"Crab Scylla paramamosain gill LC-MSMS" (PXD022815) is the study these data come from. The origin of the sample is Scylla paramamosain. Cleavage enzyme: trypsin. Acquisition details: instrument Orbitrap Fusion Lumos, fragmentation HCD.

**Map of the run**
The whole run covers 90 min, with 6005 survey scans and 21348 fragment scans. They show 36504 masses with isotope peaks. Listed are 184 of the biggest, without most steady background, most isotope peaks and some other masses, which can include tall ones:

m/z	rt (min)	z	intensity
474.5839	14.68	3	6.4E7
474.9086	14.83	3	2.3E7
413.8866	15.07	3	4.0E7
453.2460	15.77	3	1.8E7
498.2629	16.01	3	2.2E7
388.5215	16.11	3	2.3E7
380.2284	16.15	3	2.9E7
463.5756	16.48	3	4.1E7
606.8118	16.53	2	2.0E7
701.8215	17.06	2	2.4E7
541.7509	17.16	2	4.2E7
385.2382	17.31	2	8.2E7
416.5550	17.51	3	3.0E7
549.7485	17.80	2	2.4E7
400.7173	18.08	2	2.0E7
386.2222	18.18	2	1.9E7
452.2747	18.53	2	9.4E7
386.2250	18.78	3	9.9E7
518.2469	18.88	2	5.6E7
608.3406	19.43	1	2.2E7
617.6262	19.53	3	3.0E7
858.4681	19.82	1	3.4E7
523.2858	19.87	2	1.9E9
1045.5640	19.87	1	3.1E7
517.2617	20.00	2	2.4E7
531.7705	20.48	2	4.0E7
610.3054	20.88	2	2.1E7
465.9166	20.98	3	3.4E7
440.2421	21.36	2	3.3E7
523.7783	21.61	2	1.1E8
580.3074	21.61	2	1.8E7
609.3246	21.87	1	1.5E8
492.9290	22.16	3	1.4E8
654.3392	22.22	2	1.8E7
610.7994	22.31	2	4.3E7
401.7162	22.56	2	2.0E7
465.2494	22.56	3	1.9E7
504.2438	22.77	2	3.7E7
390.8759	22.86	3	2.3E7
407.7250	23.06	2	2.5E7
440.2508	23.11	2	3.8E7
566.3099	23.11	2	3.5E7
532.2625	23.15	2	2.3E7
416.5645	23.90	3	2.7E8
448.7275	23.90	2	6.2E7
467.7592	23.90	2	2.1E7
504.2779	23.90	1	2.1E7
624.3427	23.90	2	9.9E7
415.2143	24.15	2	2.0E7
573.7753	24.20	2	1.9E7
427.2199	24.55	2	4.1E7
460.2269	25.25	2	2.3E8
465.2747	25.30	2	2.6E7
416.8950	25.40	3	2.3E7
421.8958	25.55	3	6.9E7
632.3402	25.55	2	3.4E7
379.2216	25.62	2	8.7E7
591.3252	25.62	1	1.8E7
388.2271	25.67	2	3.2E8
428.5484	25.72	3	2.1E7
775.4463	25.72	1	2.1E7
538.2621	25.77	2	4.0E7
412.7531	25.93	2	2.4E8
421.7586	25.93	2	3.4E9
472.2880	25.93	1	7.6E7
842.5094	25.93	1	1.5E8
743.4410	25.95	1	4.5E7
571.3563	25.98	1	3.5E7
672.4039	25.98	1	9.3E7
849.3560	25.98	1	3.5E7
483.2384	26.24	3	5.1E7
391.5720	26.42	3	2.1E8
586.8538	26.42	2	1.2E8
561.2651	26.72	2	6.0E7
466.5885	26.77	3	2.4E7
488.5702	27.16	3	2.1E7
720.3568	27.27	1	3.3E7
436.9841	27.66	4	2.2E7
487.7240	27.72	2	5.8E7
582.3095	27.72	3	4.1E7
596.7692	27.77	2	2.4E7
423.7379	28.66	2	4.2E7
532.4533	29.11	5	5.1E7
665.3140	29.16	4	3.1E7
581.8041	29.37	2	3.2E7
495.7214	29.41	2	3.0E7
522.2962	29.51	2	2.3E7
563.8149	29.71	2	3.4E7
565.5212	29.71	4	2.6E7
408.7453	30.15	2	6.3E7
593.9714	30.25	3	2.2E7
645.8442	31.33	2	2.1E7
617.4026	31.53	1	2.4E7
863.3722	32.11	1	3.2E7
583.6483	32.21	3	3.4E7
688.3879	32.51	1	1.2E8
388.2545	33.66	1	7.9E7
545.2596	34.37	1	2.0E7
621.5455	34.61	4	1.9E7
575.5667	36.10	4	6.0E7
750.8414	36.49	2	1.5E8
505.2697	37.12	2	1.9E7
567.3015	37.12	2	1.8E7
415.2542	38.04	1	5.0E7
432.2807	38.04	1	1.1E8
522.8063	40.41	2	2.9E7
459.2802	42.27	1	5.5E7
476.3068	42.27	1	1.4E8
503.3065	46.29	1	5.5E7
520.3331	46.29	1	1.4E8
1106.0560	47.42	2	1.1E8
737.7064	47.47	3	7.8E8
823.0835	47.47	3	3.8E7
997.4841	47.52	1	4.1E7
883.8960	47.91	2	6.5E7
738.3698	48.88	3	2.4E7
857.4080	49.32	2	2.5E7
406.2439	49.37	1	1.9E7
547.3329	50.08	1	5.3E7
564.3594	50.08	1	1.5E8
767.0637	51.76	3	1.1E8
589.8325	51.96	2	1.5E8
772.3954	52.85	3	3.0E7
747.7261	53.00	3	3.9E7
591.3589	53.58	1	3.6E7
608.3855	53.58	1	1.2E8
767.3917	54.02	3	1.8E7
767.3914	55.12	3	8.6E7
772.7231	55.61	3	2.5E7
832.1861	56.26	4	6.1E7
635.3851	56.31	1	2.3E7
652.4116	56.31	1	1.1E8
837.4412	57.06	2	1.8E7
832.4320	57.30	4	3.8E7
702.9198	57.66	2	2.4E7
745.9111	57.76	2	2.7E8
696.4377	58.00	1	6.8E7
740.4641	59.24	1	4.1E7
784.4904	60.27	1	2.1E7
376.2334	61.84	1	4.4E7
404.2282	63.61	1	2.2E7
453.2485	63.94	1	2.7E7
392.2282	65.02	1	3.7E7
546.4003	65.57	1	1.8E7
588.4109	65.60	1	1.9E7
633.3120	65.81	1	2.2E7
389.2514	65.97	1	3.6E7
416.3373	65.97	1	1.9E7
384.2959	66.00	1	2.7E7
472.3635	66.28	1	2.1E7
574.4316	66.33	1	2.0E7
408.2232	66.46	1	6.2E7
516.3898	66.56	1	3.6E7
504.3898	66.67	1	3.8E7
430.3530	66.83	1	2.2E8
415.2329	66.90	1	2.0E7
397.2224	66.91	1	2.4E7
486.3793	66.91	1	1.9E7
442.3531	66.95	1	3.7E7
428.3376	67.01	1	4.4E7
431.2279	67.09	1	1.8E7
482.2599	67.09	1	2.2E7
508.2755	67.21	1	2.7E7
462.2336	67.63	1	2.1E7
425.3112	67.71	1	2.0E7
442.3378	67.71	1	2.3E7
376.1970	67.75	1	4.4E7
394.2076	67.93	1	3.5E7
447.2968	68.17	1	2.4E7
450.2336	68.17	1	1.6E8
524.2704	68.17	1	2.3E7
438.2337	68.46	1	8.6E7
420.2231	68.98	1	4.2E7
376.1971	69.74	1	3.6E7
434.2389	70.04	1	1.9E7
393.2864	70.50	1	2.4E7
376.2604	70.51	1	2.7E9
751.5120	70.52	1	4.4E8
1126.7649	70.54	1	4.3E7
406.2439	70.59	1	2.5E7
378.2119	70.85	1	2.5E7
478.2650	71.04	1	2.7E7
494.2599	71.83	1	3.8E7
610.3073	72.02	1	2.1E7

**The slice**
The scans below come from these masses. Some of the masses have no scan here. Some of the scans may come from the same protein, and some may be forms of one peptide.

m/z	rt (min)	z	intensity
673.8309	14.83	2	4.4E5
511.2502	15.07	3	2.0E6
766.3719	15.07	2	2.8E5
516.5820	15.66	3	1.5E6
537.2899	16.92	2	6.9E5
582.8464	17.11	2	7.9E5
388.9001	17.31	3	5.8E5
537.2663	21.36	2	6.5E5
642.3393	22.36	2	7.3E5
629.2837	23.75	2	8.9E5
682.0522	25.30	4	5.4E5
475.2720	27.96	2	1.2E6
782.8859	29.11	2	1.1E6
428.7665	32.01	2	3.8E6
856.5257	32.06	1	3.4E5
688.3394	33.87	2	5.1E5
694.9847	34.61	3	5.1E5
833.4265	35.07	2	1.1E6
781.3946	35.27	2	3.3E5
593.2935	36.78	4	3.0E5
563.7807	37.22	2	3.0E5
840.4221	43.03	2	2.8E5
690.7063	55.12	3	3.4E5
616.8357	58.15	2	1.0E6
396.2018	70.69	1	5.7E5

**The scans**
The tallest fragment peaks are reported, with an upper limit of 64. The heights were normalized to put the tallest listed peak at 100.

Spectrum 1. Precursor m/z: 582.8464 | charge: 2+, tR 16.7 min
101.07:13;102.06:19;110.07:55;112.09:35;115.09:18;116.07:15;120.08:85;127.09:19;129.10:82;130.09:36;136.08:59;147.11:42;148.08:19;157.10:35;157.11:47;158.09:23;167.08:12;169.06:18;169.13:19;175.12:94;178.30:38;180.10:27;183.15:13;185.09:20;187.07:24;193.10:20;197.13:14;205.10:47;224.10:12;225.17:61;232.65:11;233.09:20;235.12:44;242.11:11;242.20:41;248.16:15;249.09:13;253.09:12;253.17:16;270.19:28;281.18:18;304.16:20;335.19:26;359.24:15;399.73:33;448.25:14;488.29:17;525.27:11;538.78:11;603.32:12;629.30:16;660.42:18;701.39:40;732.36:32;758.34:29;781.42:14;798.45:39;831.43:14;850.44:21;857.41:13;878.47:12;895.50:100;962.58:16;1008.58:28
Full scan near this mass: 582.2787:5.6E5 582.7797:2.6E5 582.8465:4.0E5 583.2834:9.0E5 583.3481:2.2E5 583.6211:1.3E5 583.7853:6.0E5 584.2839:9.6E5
Fragment assignments: 175.12 y1, 701.39 y7, 798.45 y8, 399.73 y8++, 895.50 y9, 448.25 y9++, 1008.58 y10, 270.19 b2, 281.18 b5++, 660.42 b6, 157.11 y1-H2O, 158.09 y1-NH3, 781.42 y8-NH3, 878.47 y9-NH3, 253.17 b2-NH3, 242.20 a2, 112.09 imm R-NH3
Candidate sequences:
1. RLPPPVATSAR, probability 99%
Source protein: Cubilin (O3P69_001286, A0AAW0URK2)

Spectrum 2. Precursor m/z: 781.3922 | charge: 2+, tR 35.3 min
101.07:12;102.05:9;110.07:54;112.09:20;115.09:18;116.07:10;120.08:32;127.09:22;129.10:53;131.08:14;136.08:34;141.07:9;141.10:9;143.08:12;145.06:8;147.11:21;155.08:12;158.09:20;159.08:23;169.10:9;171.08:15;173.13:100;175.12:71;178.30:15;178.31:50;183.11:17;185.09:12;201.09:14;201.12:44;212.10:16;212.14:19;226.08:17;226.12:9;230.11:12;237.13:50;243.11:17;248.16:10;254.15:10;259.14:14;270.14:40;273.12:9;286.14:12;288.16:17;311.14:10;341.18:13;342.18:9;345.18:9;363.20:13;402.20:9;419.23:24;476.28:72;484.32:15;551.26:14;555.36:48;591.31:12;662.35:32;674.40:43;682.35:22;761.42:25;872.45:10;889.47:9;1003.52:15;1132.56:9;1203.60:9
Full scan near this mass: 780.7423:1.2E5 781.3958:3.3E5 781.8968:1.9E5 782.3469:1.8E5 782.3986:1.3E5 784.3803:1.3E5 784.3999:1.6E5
Fragment assignments: 175.12 y1, 363.20 y3, 476.28 y4, 591.31 y5, 662.35 y6, 761.42 y7, 889.47 y8, 1003.52 y9, 1132.56 y10, 1203.60 y11, 201.12 b2, 288.16 b3, 158.09 y1-NH3, 259.14 y2-NH3, 872.45 y8-NH3, 183.11 b2-H2O, 270.14 b3-H2O, 341.18 b4-H2O, 173.13 a2, 212.10 SAA-H2O internal, 230.11 SAA internal, 286.14 VAD internal, 342.18 NQV internal, 101.07 imm Q, 102.05 imm E, 112.09 imm R-NH3
Candidate sequences:
1. SLSAAENQVADLSTR, probability 99%
Source protein: Lamin (O3P69_013522, A0AAW0SAQ6)

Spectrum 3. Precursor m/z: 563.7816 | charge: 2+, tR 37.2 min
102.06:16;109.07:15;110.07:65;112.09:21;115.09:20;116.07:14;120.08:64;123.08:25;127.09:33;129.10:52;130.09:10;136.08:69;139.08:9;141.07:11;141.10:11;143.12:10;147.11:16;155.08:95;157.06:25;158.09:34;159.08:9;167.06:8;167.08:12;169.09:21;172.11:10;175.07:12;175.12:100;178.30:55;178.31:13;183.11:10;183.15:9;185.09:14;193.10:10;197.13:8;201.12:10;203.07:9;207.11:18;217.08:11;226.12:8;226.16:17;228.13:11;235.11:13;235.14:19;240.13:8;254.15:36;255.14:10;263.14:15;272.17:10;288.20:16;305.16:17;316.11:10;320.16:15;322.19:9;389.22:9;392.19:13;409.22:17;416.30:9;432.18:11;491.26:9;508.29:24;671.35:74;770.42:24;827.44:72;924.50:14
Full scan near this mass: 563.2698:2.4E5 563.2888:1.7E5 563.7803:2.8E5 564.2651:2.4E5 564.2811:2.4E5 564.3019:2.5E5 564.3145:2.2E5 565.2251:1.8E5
Fragment assignments: 175.12 y1, 322.19 y2, 409.22 y3, 508.29 y4, 671.35 y5, 770.42 y6, 827.44 y7, 924.50 y8, 203.07 b2, 158.09 y1-NH3, 305.16 y2-NH3, 392.19 y3-NH3, 491.26 y4-NH3, 175.07 a2, 254.15 PGV internal, 320.16 GVY internal, 112.09 imm R-NH3, 120.08 imm F, 136.08 imm Y
Candidate sequences:
1. SDPGVYVSFR, probability 99%
Source protein: Cubilin (O3P69_001286, A0AAW0URK2)

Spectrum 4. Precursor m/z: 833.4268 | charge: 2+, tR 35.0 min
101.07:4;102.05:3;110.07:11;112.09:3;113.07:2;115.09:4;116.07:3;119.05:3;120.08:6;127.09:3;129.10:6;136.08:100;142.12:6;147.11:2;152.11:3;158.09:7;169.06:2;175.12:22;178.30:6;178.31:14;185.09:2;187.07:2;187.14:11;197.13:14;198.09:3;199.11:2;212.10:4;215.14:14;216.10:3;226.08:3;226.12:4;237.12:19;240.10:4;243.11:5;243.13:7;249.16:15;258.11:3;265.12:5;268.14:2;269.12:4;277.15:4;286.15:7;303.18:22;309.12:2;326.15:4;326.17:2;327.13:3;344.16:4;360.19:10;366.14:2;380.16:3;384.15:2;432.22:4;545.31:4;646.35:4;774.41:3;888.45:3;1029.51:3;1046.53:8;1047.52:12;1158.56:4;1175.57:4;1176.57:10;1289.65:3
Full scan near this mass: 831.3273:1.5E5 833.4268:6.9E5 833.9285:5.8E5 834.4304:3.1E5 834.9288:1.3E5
Fragment assignments: 175.12 y1, 303.18 y2, 432.22 y3, 545.31 y4, 646.35 y5, 774.41 y6, 888.45 y7, 1046.53 y9, 1175.57 y10, 215.14 b2, 158.09 y1-NH3, 286.15 y2-NH3, 197.13 b2-H2O, 360.19 b3-H2O, 187.14 a2, 169.06 EG-H2O internal, 187.07 EG internal, 198.09 TN-H2O internal, 216.10 TN internal, 237.12 TY-CO internal, 240.10 EQ-H2O internal, 243.11 NQ internal, 243.13 LE internal, 249.16 YL-CO internal, 258.11 EQ internal, 265.12 TY internal, 277.15 YL internal, 326.15 TNQ-H2O internal, 344.16 TNQ internal, 101.07 imm Q, 102.05 imm E, 112.09 imm R-NH3, 136.08 imm Y
Candidate sequences:
1. LTYLEGTNQTLEQR, probability 99%
Source protein: Lamin (O3P69_013522, A0AAW0SAQ6)

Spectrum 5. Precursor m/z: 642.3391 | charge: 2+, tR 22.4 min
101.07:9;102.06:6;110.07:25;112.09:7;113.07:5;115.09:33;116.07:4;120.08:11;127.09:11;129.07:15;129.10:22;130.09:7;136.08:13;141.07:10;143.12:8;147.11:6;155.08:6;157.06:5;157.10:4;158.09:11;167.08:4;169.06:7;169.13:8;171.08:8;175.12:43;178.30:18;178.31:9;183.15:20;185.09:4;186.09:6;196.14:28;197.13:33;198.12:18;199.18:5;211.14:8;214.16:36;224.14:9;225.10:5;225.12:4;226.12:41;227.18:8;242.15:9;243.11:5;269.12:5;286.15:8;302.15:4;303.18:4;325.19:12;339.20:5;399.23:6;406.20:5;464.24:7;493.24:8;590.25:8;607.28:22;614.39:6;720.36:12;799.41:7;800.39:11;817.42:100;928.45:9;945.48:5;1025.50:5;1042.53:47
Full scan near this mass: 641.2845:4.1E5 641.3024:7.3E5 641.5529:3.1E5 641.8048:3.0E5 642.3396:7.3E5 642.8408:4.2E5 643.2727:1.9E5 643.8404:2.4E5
Fragment assignments: 175.12 y1, 406.20 y4, 493.24 y5, 607.28 y6, 720.36 y7, 817.42 y8, 945.48 y9, 1042.53 y10, 242.15 b2, 339.20 b3, 158.09 y1-NH3, 302.15 y3-NH3, 590.25 y6-NH3, 799.41 y8-H2O, 800.39 y8-NH3, 928.45 y9-NH3, 464.24 y9-H2O++, 1025.50 y10-NH3, 224.14 b2-H2O, 225.12 b2-NH3, 101.07 a1, 214.16 a2, 183.15 LP-CO internal, 198.12 PQ-CO internal, 211.14 LP internal, 226.12 PQ internal, 325.19 PIN internal, 112.09 imm R-NH3
Candidate sequences:
1. QLPQPINSSGSR, probability 99%
Source protein: Cubilin (O3P69_001286, A0AAW0URK2)

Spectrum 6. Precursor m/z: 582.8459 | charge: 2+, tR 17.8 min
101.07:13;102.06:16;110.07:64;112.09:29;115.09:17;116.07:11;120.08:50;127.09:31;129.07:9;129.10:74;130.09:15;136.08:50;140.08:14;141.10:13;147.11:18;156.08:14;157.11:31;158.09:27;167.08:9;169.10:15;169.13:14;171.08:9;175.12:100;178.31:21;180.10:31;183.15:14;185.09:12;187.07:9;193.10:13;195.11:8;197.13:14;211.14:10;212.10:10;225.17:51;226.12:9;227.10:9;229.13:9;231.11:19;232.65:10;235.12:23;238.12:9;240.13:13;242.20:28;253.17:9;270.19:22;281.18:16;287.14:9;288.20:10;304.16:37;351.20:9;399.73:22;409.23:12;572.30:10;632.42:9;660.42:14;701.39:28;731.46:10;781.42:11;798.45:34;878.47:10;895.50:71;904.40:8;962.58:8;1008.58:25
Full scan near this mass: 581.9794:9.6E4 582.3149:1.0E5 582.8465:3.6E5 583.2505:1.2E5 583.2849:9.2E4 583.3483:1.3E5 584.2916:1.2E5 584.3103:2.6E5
The same precursor as scan 1. The peaks in common include scan 1's b5++, b6, y1, y7, y8, y8++, y9 and y10.
Fragment assignments: 175.12 y1, 701.39 y7, 351.20 y7++, 798.45 y8, 399.73 y8++, 895.50 y9, 1008.58 y10, 270.19 b2, 281.18 b5++, 660.42 b6, 731.46 b7, 157.11 y1-H2O, 158.09 y1-NH3, 229.13 y2-NH3, 781.42 y8-NH3, 878.47 y9-NH3, 253.17 b2-NH3, 242.20 a2, 632.42 a6, 112.09 imm R-NH3
Candidate sequences:
1. RLPPPVATSAR, probability 99%
Source protein: Cubilin (O3P69_001286, A0AAW0URK2)

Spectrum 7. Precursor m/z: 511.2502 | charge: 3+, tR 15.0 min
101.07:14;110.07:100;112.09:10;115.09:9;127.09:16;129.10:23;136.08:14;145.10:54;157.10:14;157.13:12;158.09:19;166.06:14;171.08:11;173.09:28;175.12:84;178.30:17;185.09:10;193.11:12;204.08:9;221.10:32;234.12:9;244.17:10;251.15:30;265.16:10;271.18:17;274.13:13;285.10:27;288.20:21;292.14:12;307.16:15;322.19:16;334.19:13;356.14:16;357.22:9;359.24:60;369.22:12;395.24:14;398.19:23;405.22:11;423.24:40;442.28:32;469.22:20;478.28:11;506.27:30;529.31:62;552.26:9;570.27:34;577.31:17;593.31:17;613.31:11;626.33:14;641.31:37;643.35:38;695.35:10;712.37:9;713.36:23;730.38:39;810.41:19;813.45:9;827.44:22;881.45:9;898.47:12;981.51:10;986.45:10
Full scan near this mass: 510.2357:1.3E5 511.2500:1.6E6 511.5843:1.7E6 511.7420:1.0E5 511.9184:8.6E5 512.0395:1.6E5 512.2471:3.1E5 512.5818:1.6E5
Fragment assignments: 175.12 y1, 288.20 y2, 359.24 y3, 506.27 y4, 593.31 y5, 173.09 b2, 423.24 b4, 570.27 b5, 641.31 b6, 158.09 y1-NH3, 271.18 y2-NH3, 442.28 y4-CH4SO, 529.31 y5-CH4SO, 643.35 y6-CH4SO, 730.38 y7-CH4SO, 827.44 y8-CH4SO, 898.47 y9-CH4SO, 405.22 b4-H2O, 552.26 b5-H2O, 577.31 b6-CH4SO, 145.10 a2, 395.24 a4, 613.31 a6, 157.10 PS-CO internal, 185.09 PS internal, 251.15 IH internal, 285.10 HM[Oxidation] internal, 322.19 AIH internal, 356.14 HM[Oxidation]A internal, 398.19 IHM[Oxidation] internal, 469.22 AIHM[Oxidation] internal, 110.07 imm H, 112.09 imm R-NH3
Candidate sequences:
1. TAIHM[Oxidation]APSNSM[Oxidation]ALR, probability 99%
Source protein: Cubilin (O3P69_001286, A0AAW0URK2)

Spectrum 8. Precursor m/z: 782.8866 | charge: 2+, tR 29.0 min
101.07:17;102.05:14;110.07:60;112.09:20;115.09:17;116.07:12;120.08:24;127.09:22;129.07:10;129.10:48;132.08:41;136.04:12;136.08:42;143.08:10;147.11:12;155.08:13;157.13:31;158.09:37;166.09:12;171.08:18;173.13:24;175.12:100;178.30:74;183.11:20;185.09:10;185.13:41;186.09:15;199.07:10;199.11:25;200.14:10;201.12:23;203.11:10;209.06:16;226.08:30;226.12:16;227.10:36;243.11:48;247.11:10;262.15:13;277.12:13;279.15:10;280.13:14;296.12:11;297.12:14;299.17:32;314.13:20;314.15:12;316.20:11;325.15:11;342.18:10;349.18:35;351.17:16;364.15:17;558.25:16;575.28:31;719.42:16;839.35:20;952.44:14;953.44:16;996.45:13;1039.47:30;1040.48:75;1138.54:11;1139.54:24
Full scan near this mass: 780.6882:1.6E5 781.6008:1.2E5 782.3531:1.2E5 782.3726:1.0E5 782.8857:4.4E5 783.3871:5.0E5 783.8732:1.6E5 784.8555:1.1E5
Fragment assignments: 175.12 y1, 262.15 y2, 349.18 y3, 575.28 y5, 839.35 y7, 952.44 y8, 1039.47 y9, 1138.54 y10, 185.13 b2, 299.17 b3, 158.09 y1-NH3, 558.25 y5-NH3, 157.13 a2, 296.12 PES-H2O internal, 314.13 PES internal, 314.15 ANQ internal, 342.18 NQV internal, 364.15 SLM[Dioxidation] internal, 101.07 imm Q, 102.05 imm E, 112.09 imm R-NH3, 953.44 y8 isotope
Candidate sequences:
1. LANQVSLM[Dioxidation]TPESSR, probability 90%
Source protein: Cubilin (O3P69_001286, A0AAW0URK2)

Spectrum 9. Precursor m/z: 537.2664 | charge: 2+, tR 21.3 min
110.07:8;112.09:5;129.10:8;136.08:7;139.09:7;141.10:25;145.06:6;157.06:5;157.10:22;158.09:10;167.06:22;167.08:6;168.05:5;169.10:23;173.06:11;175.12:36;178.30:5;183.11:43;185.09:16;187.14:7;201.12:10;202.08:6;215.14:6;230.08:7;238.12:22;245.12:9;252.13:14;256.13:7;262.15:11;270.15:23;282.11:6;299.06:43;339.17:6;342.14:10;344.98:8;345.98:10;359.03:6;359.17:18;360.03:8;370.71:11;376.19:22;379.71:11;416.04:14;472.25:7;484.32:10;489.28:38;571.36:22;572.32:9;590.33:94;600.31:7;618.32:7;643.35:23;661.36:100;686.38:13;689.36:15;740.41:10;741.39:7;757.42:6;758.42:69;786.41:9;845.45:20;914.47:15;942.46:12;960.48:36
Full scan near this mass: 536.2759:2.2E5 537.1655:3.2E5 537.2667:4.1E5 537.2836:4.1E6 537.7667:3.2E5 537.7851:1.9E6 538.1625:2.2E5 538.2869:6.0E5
Fragment assignments: 175.12 y1, 484.32 y4, 571.36 y5, 686.38 y6, 757.42 y7, 173.06 b2, 230.08 b3, 158.09 y1-NH3, 145.06 a2, 202.08 a3, 112.09 imm R-NH3
Candidate sequences:
1. DGGSADSPLVR, probability 90%
Source protein: Cubilin (O3P69_001286, A0AAW0URK2)

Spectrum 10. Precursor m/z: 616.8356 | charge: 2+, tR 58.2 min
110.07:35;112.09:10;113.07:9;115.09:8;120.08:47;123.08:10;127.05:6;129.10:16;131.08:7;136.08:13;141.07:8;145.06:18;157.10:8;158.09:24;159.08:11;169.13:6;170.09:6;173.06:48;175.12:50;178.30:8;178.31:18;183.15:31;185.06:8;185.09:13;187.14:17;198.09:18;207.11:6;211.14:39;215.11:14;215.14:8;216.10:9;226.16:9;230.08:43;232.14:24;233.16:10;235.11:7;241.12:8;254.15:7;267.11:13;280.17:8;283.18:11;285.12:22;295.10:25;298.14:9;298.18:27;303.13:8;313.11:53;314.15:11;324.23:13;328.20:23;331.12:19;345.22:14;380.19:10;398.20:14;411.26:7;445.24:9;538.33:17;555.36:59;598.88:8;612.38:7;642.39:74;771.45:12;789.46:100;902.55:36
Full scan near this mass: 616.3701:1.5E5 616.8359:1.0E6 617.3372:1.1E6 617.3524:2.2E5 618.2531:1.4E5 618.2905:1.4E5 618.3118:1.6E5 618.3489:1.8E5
Fragment assignments: 175.12 y1, 232.14 y2, 345.22 y3, 555.36 y5, 642.39 y6, 789.46 y7, 902.55 y8, 173.06 b2, 230.08 b3, 331.12 b4, 158.09 y1-NH3, 215.11 y2-NH3, 328.20 y3-NH3, 538.33 y5-NH3, 771.45 y7-H2O, 313.11 b4-H2O, 145.06 a2, 303.13 a4, 131.08 GT-CO internal, 141.07 GT-H2O internal, 157.10 SP-CO internal, 159.08 GT internal, 183.15 PL-CO internal, 185.09 SP internal, 187.14 TL-CO internal, 198.09 GGT-H2O internal, 207.11 FS-CO internal, 211.14 PL internal, 215.14 TL internal, 216.10 GGT internal, 235.11 FS internal, 280.17 SPL-H2O internal, 298.18 SPL internal, 324.23 PLL internal, 411.26 SPLL internal, 445.24 LFSP internal, 112.09 imm R-NH3, 120.08 imm F
Candidate sequences:
1. DGGTLFSPLLGR, probability 99%
Source protein: Cubilin (O3P69_001286, A0AAW0URK2)

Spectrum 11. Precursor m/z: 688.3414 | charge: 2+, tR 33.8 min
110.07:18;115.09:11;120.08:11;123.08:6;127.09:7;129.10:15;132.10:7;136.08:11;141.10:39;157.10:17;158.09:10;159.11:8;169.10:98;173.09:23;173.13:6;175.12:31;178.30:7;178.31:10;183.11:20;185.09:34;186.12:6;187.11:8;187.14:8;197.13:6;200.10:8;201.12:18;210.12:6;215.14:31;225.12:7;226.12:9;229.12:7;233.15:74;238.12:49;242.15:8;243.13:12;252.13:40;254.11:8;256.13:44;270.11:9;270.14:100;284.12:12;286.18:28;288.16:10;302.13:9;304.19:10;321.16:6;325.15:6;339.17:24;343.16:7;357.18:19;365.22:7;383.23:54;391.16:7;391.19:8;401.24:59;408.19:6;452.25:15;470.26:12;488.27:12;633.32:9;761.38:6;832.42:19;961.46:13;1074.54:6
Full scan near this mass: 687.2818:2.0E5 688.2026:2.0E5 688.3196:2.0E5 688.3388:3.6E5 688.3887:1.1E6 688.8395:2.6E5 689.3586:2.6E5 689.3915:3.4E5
Fragment assignments: 175.12 y1, 391.19 y3, 633.32 y5, 761.38 y6, 832.42 y7, 961.46 y8, 1074.54 y9, 187.11 b2, 302.13 b3, 158.09 y1-NH3, 169.10 b2-H2O, 284.12 b3-H2O, 159.11 a2
Candidate sequences:
1. VSDLEAQLESER, probability 99%
Source protein: Lamin (O3P69_013522, A0AAW0SAQ6)

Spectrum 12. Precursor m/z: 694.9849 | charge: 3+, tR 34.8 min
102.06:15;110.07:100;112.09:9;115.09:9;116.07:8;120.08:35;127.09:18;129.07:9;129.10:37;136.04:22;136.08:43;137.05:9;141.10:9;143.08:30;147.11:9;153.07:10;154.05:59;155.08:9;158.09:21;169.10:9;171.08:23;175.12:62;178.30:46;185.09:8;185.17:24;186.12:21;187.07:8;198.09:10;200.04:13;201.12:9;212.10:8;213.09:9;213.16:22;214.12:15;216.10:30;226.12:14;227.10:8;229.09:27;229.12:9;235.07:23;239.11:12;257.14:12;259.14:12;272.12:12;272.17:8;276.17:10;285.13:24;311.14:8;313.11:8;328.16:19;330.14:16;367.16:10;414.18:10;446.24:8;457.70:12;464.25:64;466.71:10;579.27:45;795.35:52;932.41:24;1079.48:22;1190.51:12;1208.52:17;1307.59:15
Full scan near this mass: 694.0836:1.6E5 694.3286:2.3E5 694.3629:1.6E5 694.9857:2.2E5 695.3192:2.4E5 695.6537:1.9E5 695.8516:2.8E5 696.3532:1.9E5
Fragment assignments: 175.12 y1, 276.17 y2, 464.25 y4, 579.27 y5, 795.35 y7, 932.41 y8, 466.71 y8++, 1079.48 y9, 1208.52 y10, 1307.59 y11, 235.07 b2, 158.09 y1-NH3, 259.14 y2-NH3, 446.24 y4-H2O, 457.70 y8-H2O++, 1190.51 y10-H2O, 171.08 b2-CH4SO, 272.12 b3-CH4SO, 185.17 VL-CO internal, 186.12 NV-CO internal, 198.09 TN-H2O internal, 201.12 VE-CO internal, 213.16 VL internal, 214.12 NV internal, 216.10 TN internal, 229.09 NN internal, 229.12 VE internal, 239.11 HT internal, 257.14 FH-CO internal, 285.13 FH internal, 328.16 NNV internal, 330.14 TNN internal, 414.18 EFH internal, 102.06 imm E, 110.07 imm H, 112.09 imm R-NH3, 120.08 imm F
Candidate sequences:
1. SM[Oxidation]TNNVLVEFHTDDSTTR, probability 99%
Source protein: Cubilin (O3P69_001286, A0AAW0URK2)

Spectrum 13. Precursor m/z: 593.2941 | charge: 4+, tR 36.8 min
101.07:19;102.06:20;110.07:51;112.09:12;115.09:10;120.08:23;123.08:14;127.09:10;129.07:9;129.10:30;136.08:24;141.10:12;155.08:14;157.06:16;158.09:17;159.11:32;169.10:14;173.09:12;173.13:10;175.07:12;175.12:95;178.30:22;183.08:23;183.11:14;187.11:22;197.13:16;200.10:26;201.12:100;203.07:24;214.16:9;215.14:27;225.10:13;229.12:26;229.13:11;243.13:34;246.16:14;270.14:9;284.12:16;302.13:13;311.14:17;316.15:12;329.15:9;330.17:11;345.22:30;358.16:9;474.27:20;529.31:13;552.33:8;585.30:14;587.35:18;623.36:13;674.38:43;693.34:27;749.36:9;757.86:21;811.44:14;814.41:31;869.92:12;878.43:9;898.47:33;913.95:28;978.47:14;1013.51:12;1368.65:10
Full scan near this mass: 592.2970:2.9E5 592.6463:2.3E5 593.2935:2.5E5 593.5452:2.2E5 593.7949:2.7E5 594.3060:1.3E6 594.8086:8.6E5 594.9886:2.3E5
Against scan 11, this peptide measures about 994.48 Da heavier. The peaks in common include scan 11's b2, b3 and y1.
Fragment assignments: 175.12 y1, 246.16 y2, 345.22 y3, 474.27 y4, 587.35 y5, 674.38 y6, 811.44 y7, 898.47 y8, 1013.51 y9, 585.30 y10++, 693.34 y12++, 757.86 y13++, 814.41 y14++, 878.43 y15++, 913.95 y16++, 978.47 y17++, 187.11 b2, 302.13 b3, 158.09 y1-NH3, 229.13 y2-NH3, 1368.65 y12-NH3, 749.36 y13-NH3++, 869.92 y15-NH3++, 169.10 b2-H2O, 284.12 b3-H2O, 159.11 a2, 173.13 SI-CO internal, 175.07 SD-CO internal, 183.11 SI-H2O internal, 200.10 AQ internal, 201.12 SI internal, 203.07 SD internal, 215.14 LE-CO internal, 225.10 SH internal, 229.12 DL internal, 243.13 LE internal, 311.14 EAQ-H2O internal, 316.15 SDL internal, 329.15 EAQ internal, 330.17 LES internal, 358.16 DLE internal, 101.07 imm Q, 102.06 imm E, 110.07 imm H, 112.09 imm R-NH3
Candidate sequences:
1. VSDLEAQLESERDSHSIEVAR, probability 99%
Source protein: Lamin (O3P69_013522, A0AAW0SAQ6)

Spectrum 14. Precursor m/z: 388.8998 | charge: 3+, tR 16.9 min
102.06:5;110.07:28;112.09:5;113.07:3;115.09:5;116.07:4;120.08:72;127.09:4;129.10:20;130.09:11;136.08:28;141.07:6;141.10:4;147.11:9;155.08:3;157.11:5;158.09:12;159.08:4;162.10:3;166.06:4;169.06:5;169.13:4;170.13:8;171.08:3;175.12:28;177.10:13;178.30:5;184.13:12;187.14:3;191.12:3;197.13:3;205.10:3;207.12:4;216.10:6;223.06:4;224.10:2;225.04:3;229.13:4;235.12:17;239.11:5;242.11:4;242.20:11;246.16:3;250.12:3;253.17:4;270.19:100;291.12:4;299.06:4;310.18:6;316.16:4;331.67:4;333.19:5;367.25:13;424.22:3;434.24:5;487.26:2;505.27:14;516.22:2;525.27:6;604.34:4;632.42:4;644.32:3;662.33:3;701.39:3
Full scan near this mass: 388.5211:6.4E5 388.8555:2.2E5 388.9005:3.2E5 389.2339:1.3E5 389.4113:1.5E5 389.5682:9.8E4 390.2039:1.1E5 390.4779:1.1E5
Same neutral mass as scan 6, in a different charge state. Recurring here: scan 6's b2, y1 and y7.
Fragment assignments: 175.12 y1, 246.16 y2, 333.19 y3, 434.24 y4, 505.27 y5, 604.34 y6, 701.39 y7, 270.19 b2, 367.25 b3, 184.13 b3++, 157.11 y1-H2O, 158.09 y1-NH3, 229.13 y2-NH3, 316.16 y3-NH3, 487.26 y5-H2O, 253.17 b2-NH3, 127.09 b2-NH3++, 242.20 a2, 112.09 imm R-NH3
Candidate sequences:
1. RLPPPVATSAR, probability 99%
Source protein: Cubilin (O3P69_001286, A0AAW0URK2)

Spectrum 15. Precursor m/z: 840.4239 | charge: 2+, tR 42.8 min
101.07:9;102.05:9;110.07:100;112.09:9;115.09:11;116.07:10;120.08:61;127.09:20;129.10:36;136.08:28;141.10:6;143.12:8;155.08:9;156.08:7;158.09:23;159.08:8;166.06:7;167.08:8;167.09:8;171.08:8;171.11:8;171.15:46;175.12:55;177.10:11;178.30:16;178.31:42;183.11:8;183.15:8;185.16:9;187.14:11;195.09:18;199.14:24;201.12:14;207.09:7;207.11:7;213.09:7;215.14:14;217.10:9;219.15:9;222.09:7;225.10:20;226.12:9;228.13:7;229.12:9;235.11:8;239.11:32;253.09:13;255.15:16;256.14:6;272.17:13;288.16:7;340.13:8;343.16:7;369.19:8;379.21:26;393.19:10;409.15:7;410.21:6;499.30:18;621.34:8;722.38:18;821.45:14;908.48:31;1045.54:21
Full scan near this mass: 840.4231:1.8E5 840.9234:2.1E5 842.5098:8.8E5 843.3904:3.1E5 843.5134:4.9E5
Fragment assignments: 175.12 y1, 379.21 y3, 621.34 y5, 722.38 y6, 821.45 y7, 908.48 y8, 1045.54 y9, 199.14 b2, 158.09 y1-NH3, 171.15 a2, 183.11 VT-H2O internal, 187.14 TL-CO internal, 201.12 VT internal, 207.09 HS-H2O internal, 207.11 FS-CO internal, 215.14 TL internal, 217.10 FS-H2O internal, 225.10 HS internal, 235.11 FS internal, 253.09 DH internal, 288.16 SVT internal, 340.13 SDH internal, 102.05 imm E, 110.07 imm H, 112.09 imm R-NH3, 120.08 imm F
Candidate sequences:
1. VVFSSDHSVTLEGFR, probability 99%
Source protein: Cubilin (O3P69_001286, A0AAW0URK2)

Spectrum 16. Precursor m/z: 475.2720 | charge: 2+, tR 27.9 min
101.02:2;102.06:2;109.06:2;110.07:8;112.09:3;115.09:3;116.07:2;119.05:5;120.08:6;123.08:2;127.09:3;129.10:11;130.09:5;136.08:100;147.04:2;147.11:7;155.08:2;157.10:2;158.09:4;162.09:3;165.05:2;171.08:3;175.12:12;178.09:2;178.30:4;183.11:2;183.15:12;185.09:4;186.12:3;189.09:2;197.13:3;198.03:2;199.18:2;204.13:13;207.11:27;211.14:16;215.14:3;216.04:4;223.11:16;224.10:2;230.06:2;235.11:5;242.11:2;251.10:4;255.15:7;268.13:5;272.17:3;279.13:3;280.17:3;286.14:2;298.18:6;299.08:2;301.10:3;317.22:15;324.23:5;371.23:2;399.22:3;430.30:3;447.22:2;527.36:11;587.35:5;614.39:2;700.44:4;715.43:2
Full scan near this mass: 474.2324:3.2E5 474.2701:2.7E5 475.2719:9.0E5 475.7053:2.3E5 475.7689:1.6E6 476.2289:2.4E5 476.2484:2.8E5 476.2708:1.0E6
Fragment assignments: 147.11 y1, 204.13 y2, 317.22 y3, 430.30 y4, 527.36 y5, 614.39 y6, 715.43 y7, 235.11 b2, 129.10 y1-H2O, 130.09 y1-NH3, 186.12 y2-H2O, 207.11 a2, 157.10 SP-CO internal, 171.08 TS-H2O internal, 183.15 PL-CO internal, 185.09 SP internal, 189.09 TS internal, 211.14 PL internal, 268.13 TSP-H2O internal, 280.17 SPL-H2O internal, 286.14 TSP internal, 298.18 SPL internal, 324.23 PLL internal, 399.22 TSPL internal, 136.08 imm Y
Candidate sequences:
1. YATSPLLGK, probability 99%
Source protein: Cubilin (O3P69_001286, A0AAW0URK2)

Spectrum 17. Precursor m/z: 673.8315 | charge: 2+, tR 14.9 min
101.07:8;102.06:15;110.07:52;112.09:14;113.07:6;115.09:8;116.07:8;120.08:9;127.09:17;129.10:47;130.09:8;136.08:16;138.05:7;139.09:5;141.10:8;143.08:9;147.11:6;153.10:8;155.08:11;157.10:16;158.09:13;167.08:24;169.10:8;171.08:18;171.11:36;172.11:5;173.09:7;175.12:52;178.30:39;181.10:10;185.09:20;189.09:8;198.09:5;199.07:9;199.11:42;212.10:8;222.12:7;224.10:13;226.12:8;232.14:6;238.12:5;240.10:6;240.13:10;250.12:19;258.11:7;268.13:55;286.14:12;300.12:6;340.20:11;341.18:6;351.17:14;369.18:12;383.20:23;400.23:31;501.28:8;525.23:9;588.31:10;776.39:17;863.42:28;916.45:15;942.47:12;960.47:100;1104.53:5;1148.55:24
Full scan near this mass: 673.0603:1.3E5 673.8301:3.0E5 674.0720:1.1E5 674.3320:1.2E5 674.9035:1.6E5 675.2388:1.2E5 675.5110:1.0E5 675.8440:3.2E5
Fragment assignments: 175.12 y1, 232.14 y2, 400.23 y4, 501.28 y5, 588.31 y6, 776.39 y8, 863.42 y9, 960.47 y10, 1148.55 y12, 199.11 b2, 286.14 b3, 158.09 y1-NH3, 383.20 y4-NH3, 942.47 y10-H2O, 181.10 b2-H2O, 268.13 b3-H2O, 369.18 b4-H2O, 171.11 a2, 141.10 PA-CO internal, 157.10 PS-CO internal, 167.08 PS-H2O internal, 169.10 PA internal, 171.08 ST-H2O internal, 185.09 PS internal, 189.09 ST internal, 226.12 PAG internal, 112.09 imm R-NH3
Candidate sequences:
1. TPSTPSTSSTPAGR, probability 99%
Source protein: Lamin (O3P69_013522, A0AAW0SAQ6)

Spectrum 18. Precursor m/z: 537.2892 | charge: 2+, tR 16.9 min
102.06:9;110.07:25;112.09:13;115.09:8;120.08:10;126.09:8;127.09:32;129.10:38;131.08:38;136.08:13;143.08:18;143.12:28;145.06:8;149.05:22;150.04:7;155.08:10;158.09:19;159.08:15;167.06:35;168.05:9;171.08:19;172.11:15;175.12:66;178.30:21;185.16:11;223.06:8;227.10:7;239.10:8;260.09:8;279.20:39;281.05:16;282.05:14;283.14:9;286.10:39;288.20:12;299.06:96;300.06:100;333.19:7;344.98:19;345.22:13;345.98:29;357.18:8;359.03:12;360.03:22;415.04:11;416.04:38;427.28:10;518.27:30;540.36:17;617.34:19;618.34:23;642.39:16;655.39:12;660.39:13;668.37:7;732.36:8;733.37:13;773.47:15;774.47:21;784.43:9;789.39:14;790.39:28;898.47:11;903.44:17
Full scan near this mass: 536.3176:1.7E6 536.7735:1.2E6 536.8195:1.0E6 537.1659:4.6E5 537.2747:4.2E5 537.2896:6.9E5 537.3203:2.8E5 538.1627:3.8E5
Fragment assignments: 175.12 y1, 288.20 y2, 279.20 y4++, 159.08 b2, 158.09 y1-NH3, 427.28 y3-NH3, 540.36 y4-NH3, 655.39 y5-NH3, 784.43 y6-NH3, 898.47 y7-NH3, 131.08 a2, 102.06 imm E, 112.09 imm R-NH3
Candidate sequences:
1. SANEDLRLR, probability 75%
Source protein: Lamin (O3P69_013522, A0AAW0SAQ6), if the peptide is right

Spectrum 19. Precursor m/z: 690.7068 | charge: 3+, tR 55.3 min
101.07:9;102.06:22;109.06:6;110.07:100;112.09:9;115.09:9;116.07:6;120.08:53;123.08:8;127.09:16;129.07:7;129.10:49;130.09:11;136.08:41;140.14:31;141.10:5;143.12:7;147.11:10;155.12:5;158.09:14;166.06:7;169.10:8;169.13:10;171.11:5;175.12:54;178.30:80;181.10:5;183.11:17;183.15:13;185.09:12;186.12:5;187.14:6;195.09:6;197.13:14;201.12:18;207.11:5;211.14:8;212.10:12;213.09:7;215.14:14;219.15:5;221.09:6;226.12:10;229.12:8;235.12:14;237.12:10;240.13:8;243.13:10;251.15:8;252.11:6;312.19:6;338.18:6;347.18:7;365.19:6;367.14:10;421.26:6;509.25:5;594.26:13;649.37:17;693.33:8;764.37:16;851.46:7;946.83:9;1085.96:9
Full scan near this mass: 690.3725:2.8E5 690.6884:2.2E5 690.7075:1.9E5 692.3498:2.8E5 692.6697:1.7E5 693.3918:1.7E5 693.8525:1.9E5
Fragment assignments: 175.12 y1, 338.18 y2, 649.37 y5, 851.46 y7, 365.19 b3, 594.26 b5, 693.33 b6, 764.37 b7, 158.09 y1-NH3, 347.18 b3-H2O, 312.19 TPI internal, 367.14 HND internal, 102.06 imm E, 110.07 imm H, 112.09 imm R-NH3, 136.08 imm Y
Candidate sequences:
1. NLHNDVAVLELTTPITYR as its M+1 isotope, probability 90%
Source protein: Peptidase S1 domain-containing protein (O3P69_016457, A0AAW0TGC7)

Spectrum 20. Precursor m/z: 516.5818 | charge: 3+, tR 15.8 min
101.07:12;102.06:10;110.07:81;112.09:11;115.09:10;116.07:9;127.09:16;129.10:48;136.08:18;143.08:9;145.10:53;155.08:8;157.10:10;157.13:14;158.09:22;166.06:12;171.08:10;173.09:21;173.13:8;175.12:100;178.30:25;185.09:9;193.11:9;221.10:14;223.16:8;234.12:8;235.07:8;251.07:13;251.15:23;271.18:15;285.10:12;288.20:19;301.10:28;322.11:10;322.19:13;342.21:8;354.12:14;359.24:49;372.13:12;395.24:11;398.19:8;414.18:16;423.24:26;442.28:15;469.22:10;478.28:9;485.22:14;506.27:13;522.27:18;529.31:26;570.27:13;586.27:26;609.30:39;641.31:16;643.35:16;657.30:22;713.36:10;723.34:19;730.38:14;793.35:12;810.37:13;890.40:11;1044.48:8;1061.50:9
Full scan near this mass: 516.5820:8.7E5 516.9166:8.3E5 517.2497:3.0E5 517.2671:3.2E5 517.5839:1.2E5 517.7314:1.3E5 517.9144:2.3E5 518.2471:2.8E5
Against scan 7, this peptide measures about 15.99 Da heavier. Shared peaks include that scan's b2, b4, b5, b6, y1, y2 and y3. Moved by the same mass: scan 7's y4 to 522.27, y5 to 609.30.
Fragment assignments: 175.12 y1, 288.20 y2, 359.24 y3, 522.27 y4, 609.30 y5, 723.34 y6, 810.37 y7, 173.09 b2, 423.24 b4, 570.27 b5, 641.31 b6, 158.09 y1-NH3, 271.18 y2-NH3, 342.21 y3-NH3, 793.35 y7-NH3, 890.40 y8-NH3, 1061.50 y10-CH4SO, 155.08 b2-H2O, 506.27 b5-CH4SO, 145.10 a2, 395.24 a4, 157.10 PS-CO internal, 185.09 PS internal, 223.16 IH-CO internal, 235.07 M[Dioxidation]A internal, 251.07 SM[Dioxidation] internal, 251.15 IH internal, 285.10 HM[Oxidation] internal, 322.11 SM[Dioxidation]A internal, 322.19 AIH internal, 398.19 IHM[Oxidation] internal, 469.22 AIHM[Oxidation] internal, 110.07 imm H, 112.09 imm R-NH3
Candidate sequences:
1. TAIHM[Oxidation]APSNSM[Dioxidation]ALR, probability 90%
Source protein: Cubilin (O3P69_001286, A0AAW0URK2)

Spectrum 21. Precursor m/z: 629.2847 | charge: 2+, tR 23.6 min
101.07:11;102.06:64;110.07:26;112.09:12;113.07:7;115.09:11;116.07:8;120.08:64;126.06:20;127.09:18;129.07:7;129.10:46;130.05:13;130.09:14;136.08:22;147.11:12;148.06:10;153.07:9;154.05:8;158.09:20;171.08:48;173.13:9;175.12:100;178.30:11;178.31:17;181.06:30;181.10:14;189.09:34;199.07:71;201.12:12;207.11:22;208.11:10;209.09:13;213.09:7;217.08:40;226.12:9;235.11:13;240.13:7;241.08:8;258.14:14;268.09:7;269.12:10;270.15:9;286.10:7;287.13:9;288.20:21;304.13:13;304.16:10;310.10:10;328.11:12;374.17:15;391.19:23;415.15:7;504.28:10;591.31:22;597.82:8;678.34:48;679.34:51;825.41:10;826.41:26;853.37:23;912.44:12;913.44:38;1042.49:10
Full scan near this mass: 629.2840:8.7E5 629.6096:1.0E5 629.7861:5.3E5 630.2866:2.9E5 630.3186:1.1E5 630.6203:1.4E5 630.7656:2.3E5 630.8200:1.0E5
Fragment assignments: 175.12 y1, 304.16 y2, 391.19 y3, 504.28 y4, 591.31 y5, 678.34 y6, 825.41 y7, 912.44 y8, 217.08 b2, 158.09 y1-NH3, 287.13 y2-NH3, 374.17 y3-NH3, 199.07 b2-H2O, 328.11 b3-H2O, 415.15 b4-H2O, 102.06 a1, 189.09 a2, 173.13 SI-CO internal, 201.12 SI internal, 207.11 SF-CO internal, 235.11 SF internal, 112.09 imm R-NH3, 120.08 imm F
Candidate sequences:
1. ESESFSSISER, probability 99%
Source protein: Lamin (O3P69_013522, A0AAW0SAQ6)

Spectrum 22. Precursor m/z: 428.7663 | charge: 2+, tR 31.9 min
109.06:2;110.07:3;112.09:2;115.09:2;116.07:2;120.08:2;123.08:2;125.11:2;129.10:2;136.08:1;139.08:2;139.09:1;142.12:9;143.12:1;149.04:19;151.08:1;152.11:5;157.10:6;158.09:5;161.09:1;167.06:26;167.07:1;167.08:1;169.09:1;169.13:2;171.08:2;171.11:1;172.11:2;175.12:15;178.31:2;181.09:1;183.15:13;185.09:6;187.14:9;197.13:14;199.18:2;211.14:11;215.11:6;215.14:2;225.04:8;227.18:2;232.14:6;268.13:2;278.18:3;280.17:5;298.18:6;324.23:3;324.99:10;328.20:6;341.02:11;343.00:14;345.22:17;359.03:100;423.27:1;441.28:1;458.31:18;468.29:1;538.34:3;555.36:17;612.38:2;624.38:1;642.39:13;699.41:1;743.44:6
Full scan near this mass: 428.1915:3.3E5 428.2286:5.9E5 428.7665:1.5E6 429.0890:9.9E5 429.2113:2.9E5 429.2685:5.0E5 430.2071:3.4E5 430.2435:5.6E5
Fragment assignments: 175.12 y1, 232.14 y2, 345.22 y3, 458.31 y4, 555.36 y5, 278.18 y5++, 642.39 y6, 743.44 y7, 215.14 b2, 158.09 y1-NH3, 215.11 y2-NH3, 328.20 y3-NH3, 441.28 y4-NH3, 538.34 y5-NH3, 624.38 y6-H2O, 197.13 b2-H2O, 187.14 a2, 280.17 SPL-H2O internal, 298.18 SPL internal, 324.23 PLL internal, 112.09 imm R-NH3
Candidate sequences:
1. LTSPLLGR, probability 99%
Source protein: Cubilin (O3P69_001286, A0AAW0URK2)

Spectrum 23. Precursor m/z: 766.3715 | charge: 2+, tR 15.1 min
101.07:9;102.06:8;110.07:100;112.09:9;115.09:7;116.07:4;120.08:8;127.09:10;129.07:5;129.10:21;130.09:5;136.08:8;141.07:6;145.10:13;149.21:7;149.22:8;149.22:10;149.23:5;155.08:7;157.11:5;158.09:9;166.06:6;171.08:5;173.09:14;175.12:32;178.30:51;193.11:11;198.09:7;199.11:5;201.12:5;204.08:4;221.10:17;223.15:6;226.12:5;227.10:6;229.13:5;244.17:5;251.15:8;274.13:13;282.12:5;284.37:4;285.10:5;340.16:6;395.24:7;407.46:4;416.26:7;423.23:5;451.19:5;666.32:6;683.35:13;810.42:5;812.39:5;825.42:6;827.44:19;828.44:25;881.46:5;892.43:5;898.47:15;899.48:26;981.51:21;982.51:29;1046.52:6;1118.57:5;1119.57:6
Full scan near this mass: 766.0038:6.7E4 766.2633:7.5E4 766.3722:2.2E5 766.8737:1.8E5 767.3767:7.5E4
The same neutral mass as scan 7, at another charge and at about the same time. Shared peaks include scan 7's b2, b4 and y1.
Fragment assignments: 175.12 y1, 173.09 b2, 423.23 b4, 157.11 y1-H2O, 158.09 y1-NH3, 827.44 y8-CH4SO, 898.47 y9-CH4SO, 155.08 b2-H2O, 145.10 a2, 395.24 a4, 110.07 imm H, 112.09 imm R-NH3
Candidate sequences:
1. TAIHM[Oxidation]APSNSM[Oxidation]ALR, probability 60%
Source protein: Cubilin (O3P69_001286, A0AAW0URK2), if the peptide is right

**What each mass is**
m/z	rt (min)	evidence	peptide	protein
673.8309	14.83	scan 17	TPSTPSTSSTPAGR	Lamin (A0AAW0SAQ6)
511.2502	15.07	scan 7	TAIHM[Oxidation]APSNSM[Oxidation]ALR	Cubilin (A0AAW0URK2)
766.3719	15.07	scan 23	TAIHM[Oxidation]APSNSM[Oxidation]ALR (uncertain)	Cubilin (A0AAW0URK2), if the peptide is right
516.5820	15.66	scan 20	TAIHM[Oxidation]APSNSM[Dioxidation]ALR	Cubilin (A0AAW0URK2)
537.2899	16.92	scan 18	SANEDLRLR (uncertain)	Lamin (A0AAW0SAQ6), if the peptide is right
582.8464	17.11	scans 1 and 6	RLPPPVATSAR	Cubilin (A0AAW0URK2)
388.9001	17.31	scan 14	RLPPPVATSAR	Cubilin (A0AAW0URK2)
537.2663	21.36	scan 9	DGGSADSPLVR	Cubilin (A0AAW0URK2)
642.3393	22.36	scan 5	QLPQPINSSGSR	Cubilin (A0AAW0URK2)
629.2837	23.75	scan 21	ESESFSSISER	Lamin (A0AAW0SAQ6)
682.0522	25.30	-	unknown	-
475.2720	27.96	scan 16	YATSPLLGK	Cubilin (A0AAW0URK2)
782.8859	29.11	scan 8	LANQVSLM[Dioxidation]TPESSR	Cubilin (A0AAW0URK2)
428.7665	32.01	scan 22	LTSPLLGR	Cubilin (A0AAW0URK2)
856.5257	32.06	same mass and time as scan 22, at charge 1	LTSPLLGR	Cubilin (A0AAW0URK2)
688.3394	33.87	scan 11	VSDLEAQLESER	Lamin (A0AAW0SAQ6)
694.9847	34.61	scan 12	SM[Oxidation]TNNVLVEFHTDDSTTR	Cubilin (A0AAW0URK2)
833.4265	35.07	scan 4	LTYLEGTNQTLEQR	Lamin (A0AAW0SAQ6)
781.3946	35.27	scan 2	SLSAAENQVADLSTR	Lamin (A0AAW0SAQ6)
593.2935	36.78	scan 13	VSDLEAQLESERDSHSIEVAR	Lamin (A0AAW0SAQ6)
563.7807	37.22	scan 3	SDPGVYVSFR	Cubilin (A0AAW0URK2)
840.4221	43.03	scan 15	VVFSSDHSVTLEGFR	Cubilin (A0AAW0URK2)
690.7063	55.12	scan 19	NLHNDVAVLELTTPITYR as its M+1 isotope	Peptidase S1 domain-containing protein (A0AAW0TGC7)
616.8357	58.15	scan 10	DGGTLFSPLLGR	Cubilin (A0AAW0URK2)
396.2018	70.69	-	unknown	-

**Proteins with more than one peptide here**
- Scans 1, 3, 5, 6, 7, 8, 9, 10, 12, 14, 15, 16, 20 and 22: 11 peptides of Cubilin (O3P69_001286, A0AAW0URK2). These scans cover residues 759-772, 1524-1534, 1881-1889, 2131-2141, 2494-2503, 3046-3057, 3518-3525, 3538-3555, 3654-3665, 3893-3907 and 4384-4397 of its 4429 residues. Scan 23 may belong here too.
- Scans 2, 4, 11, 13, 17 and 21: 6 peptides of Lamin (O3P69_013522, A0AAW0SAQ6). These scans cover residues 131-145, 293-327, 383-396 and 536-546 of its 565 residues. Scan 18 may belong here too.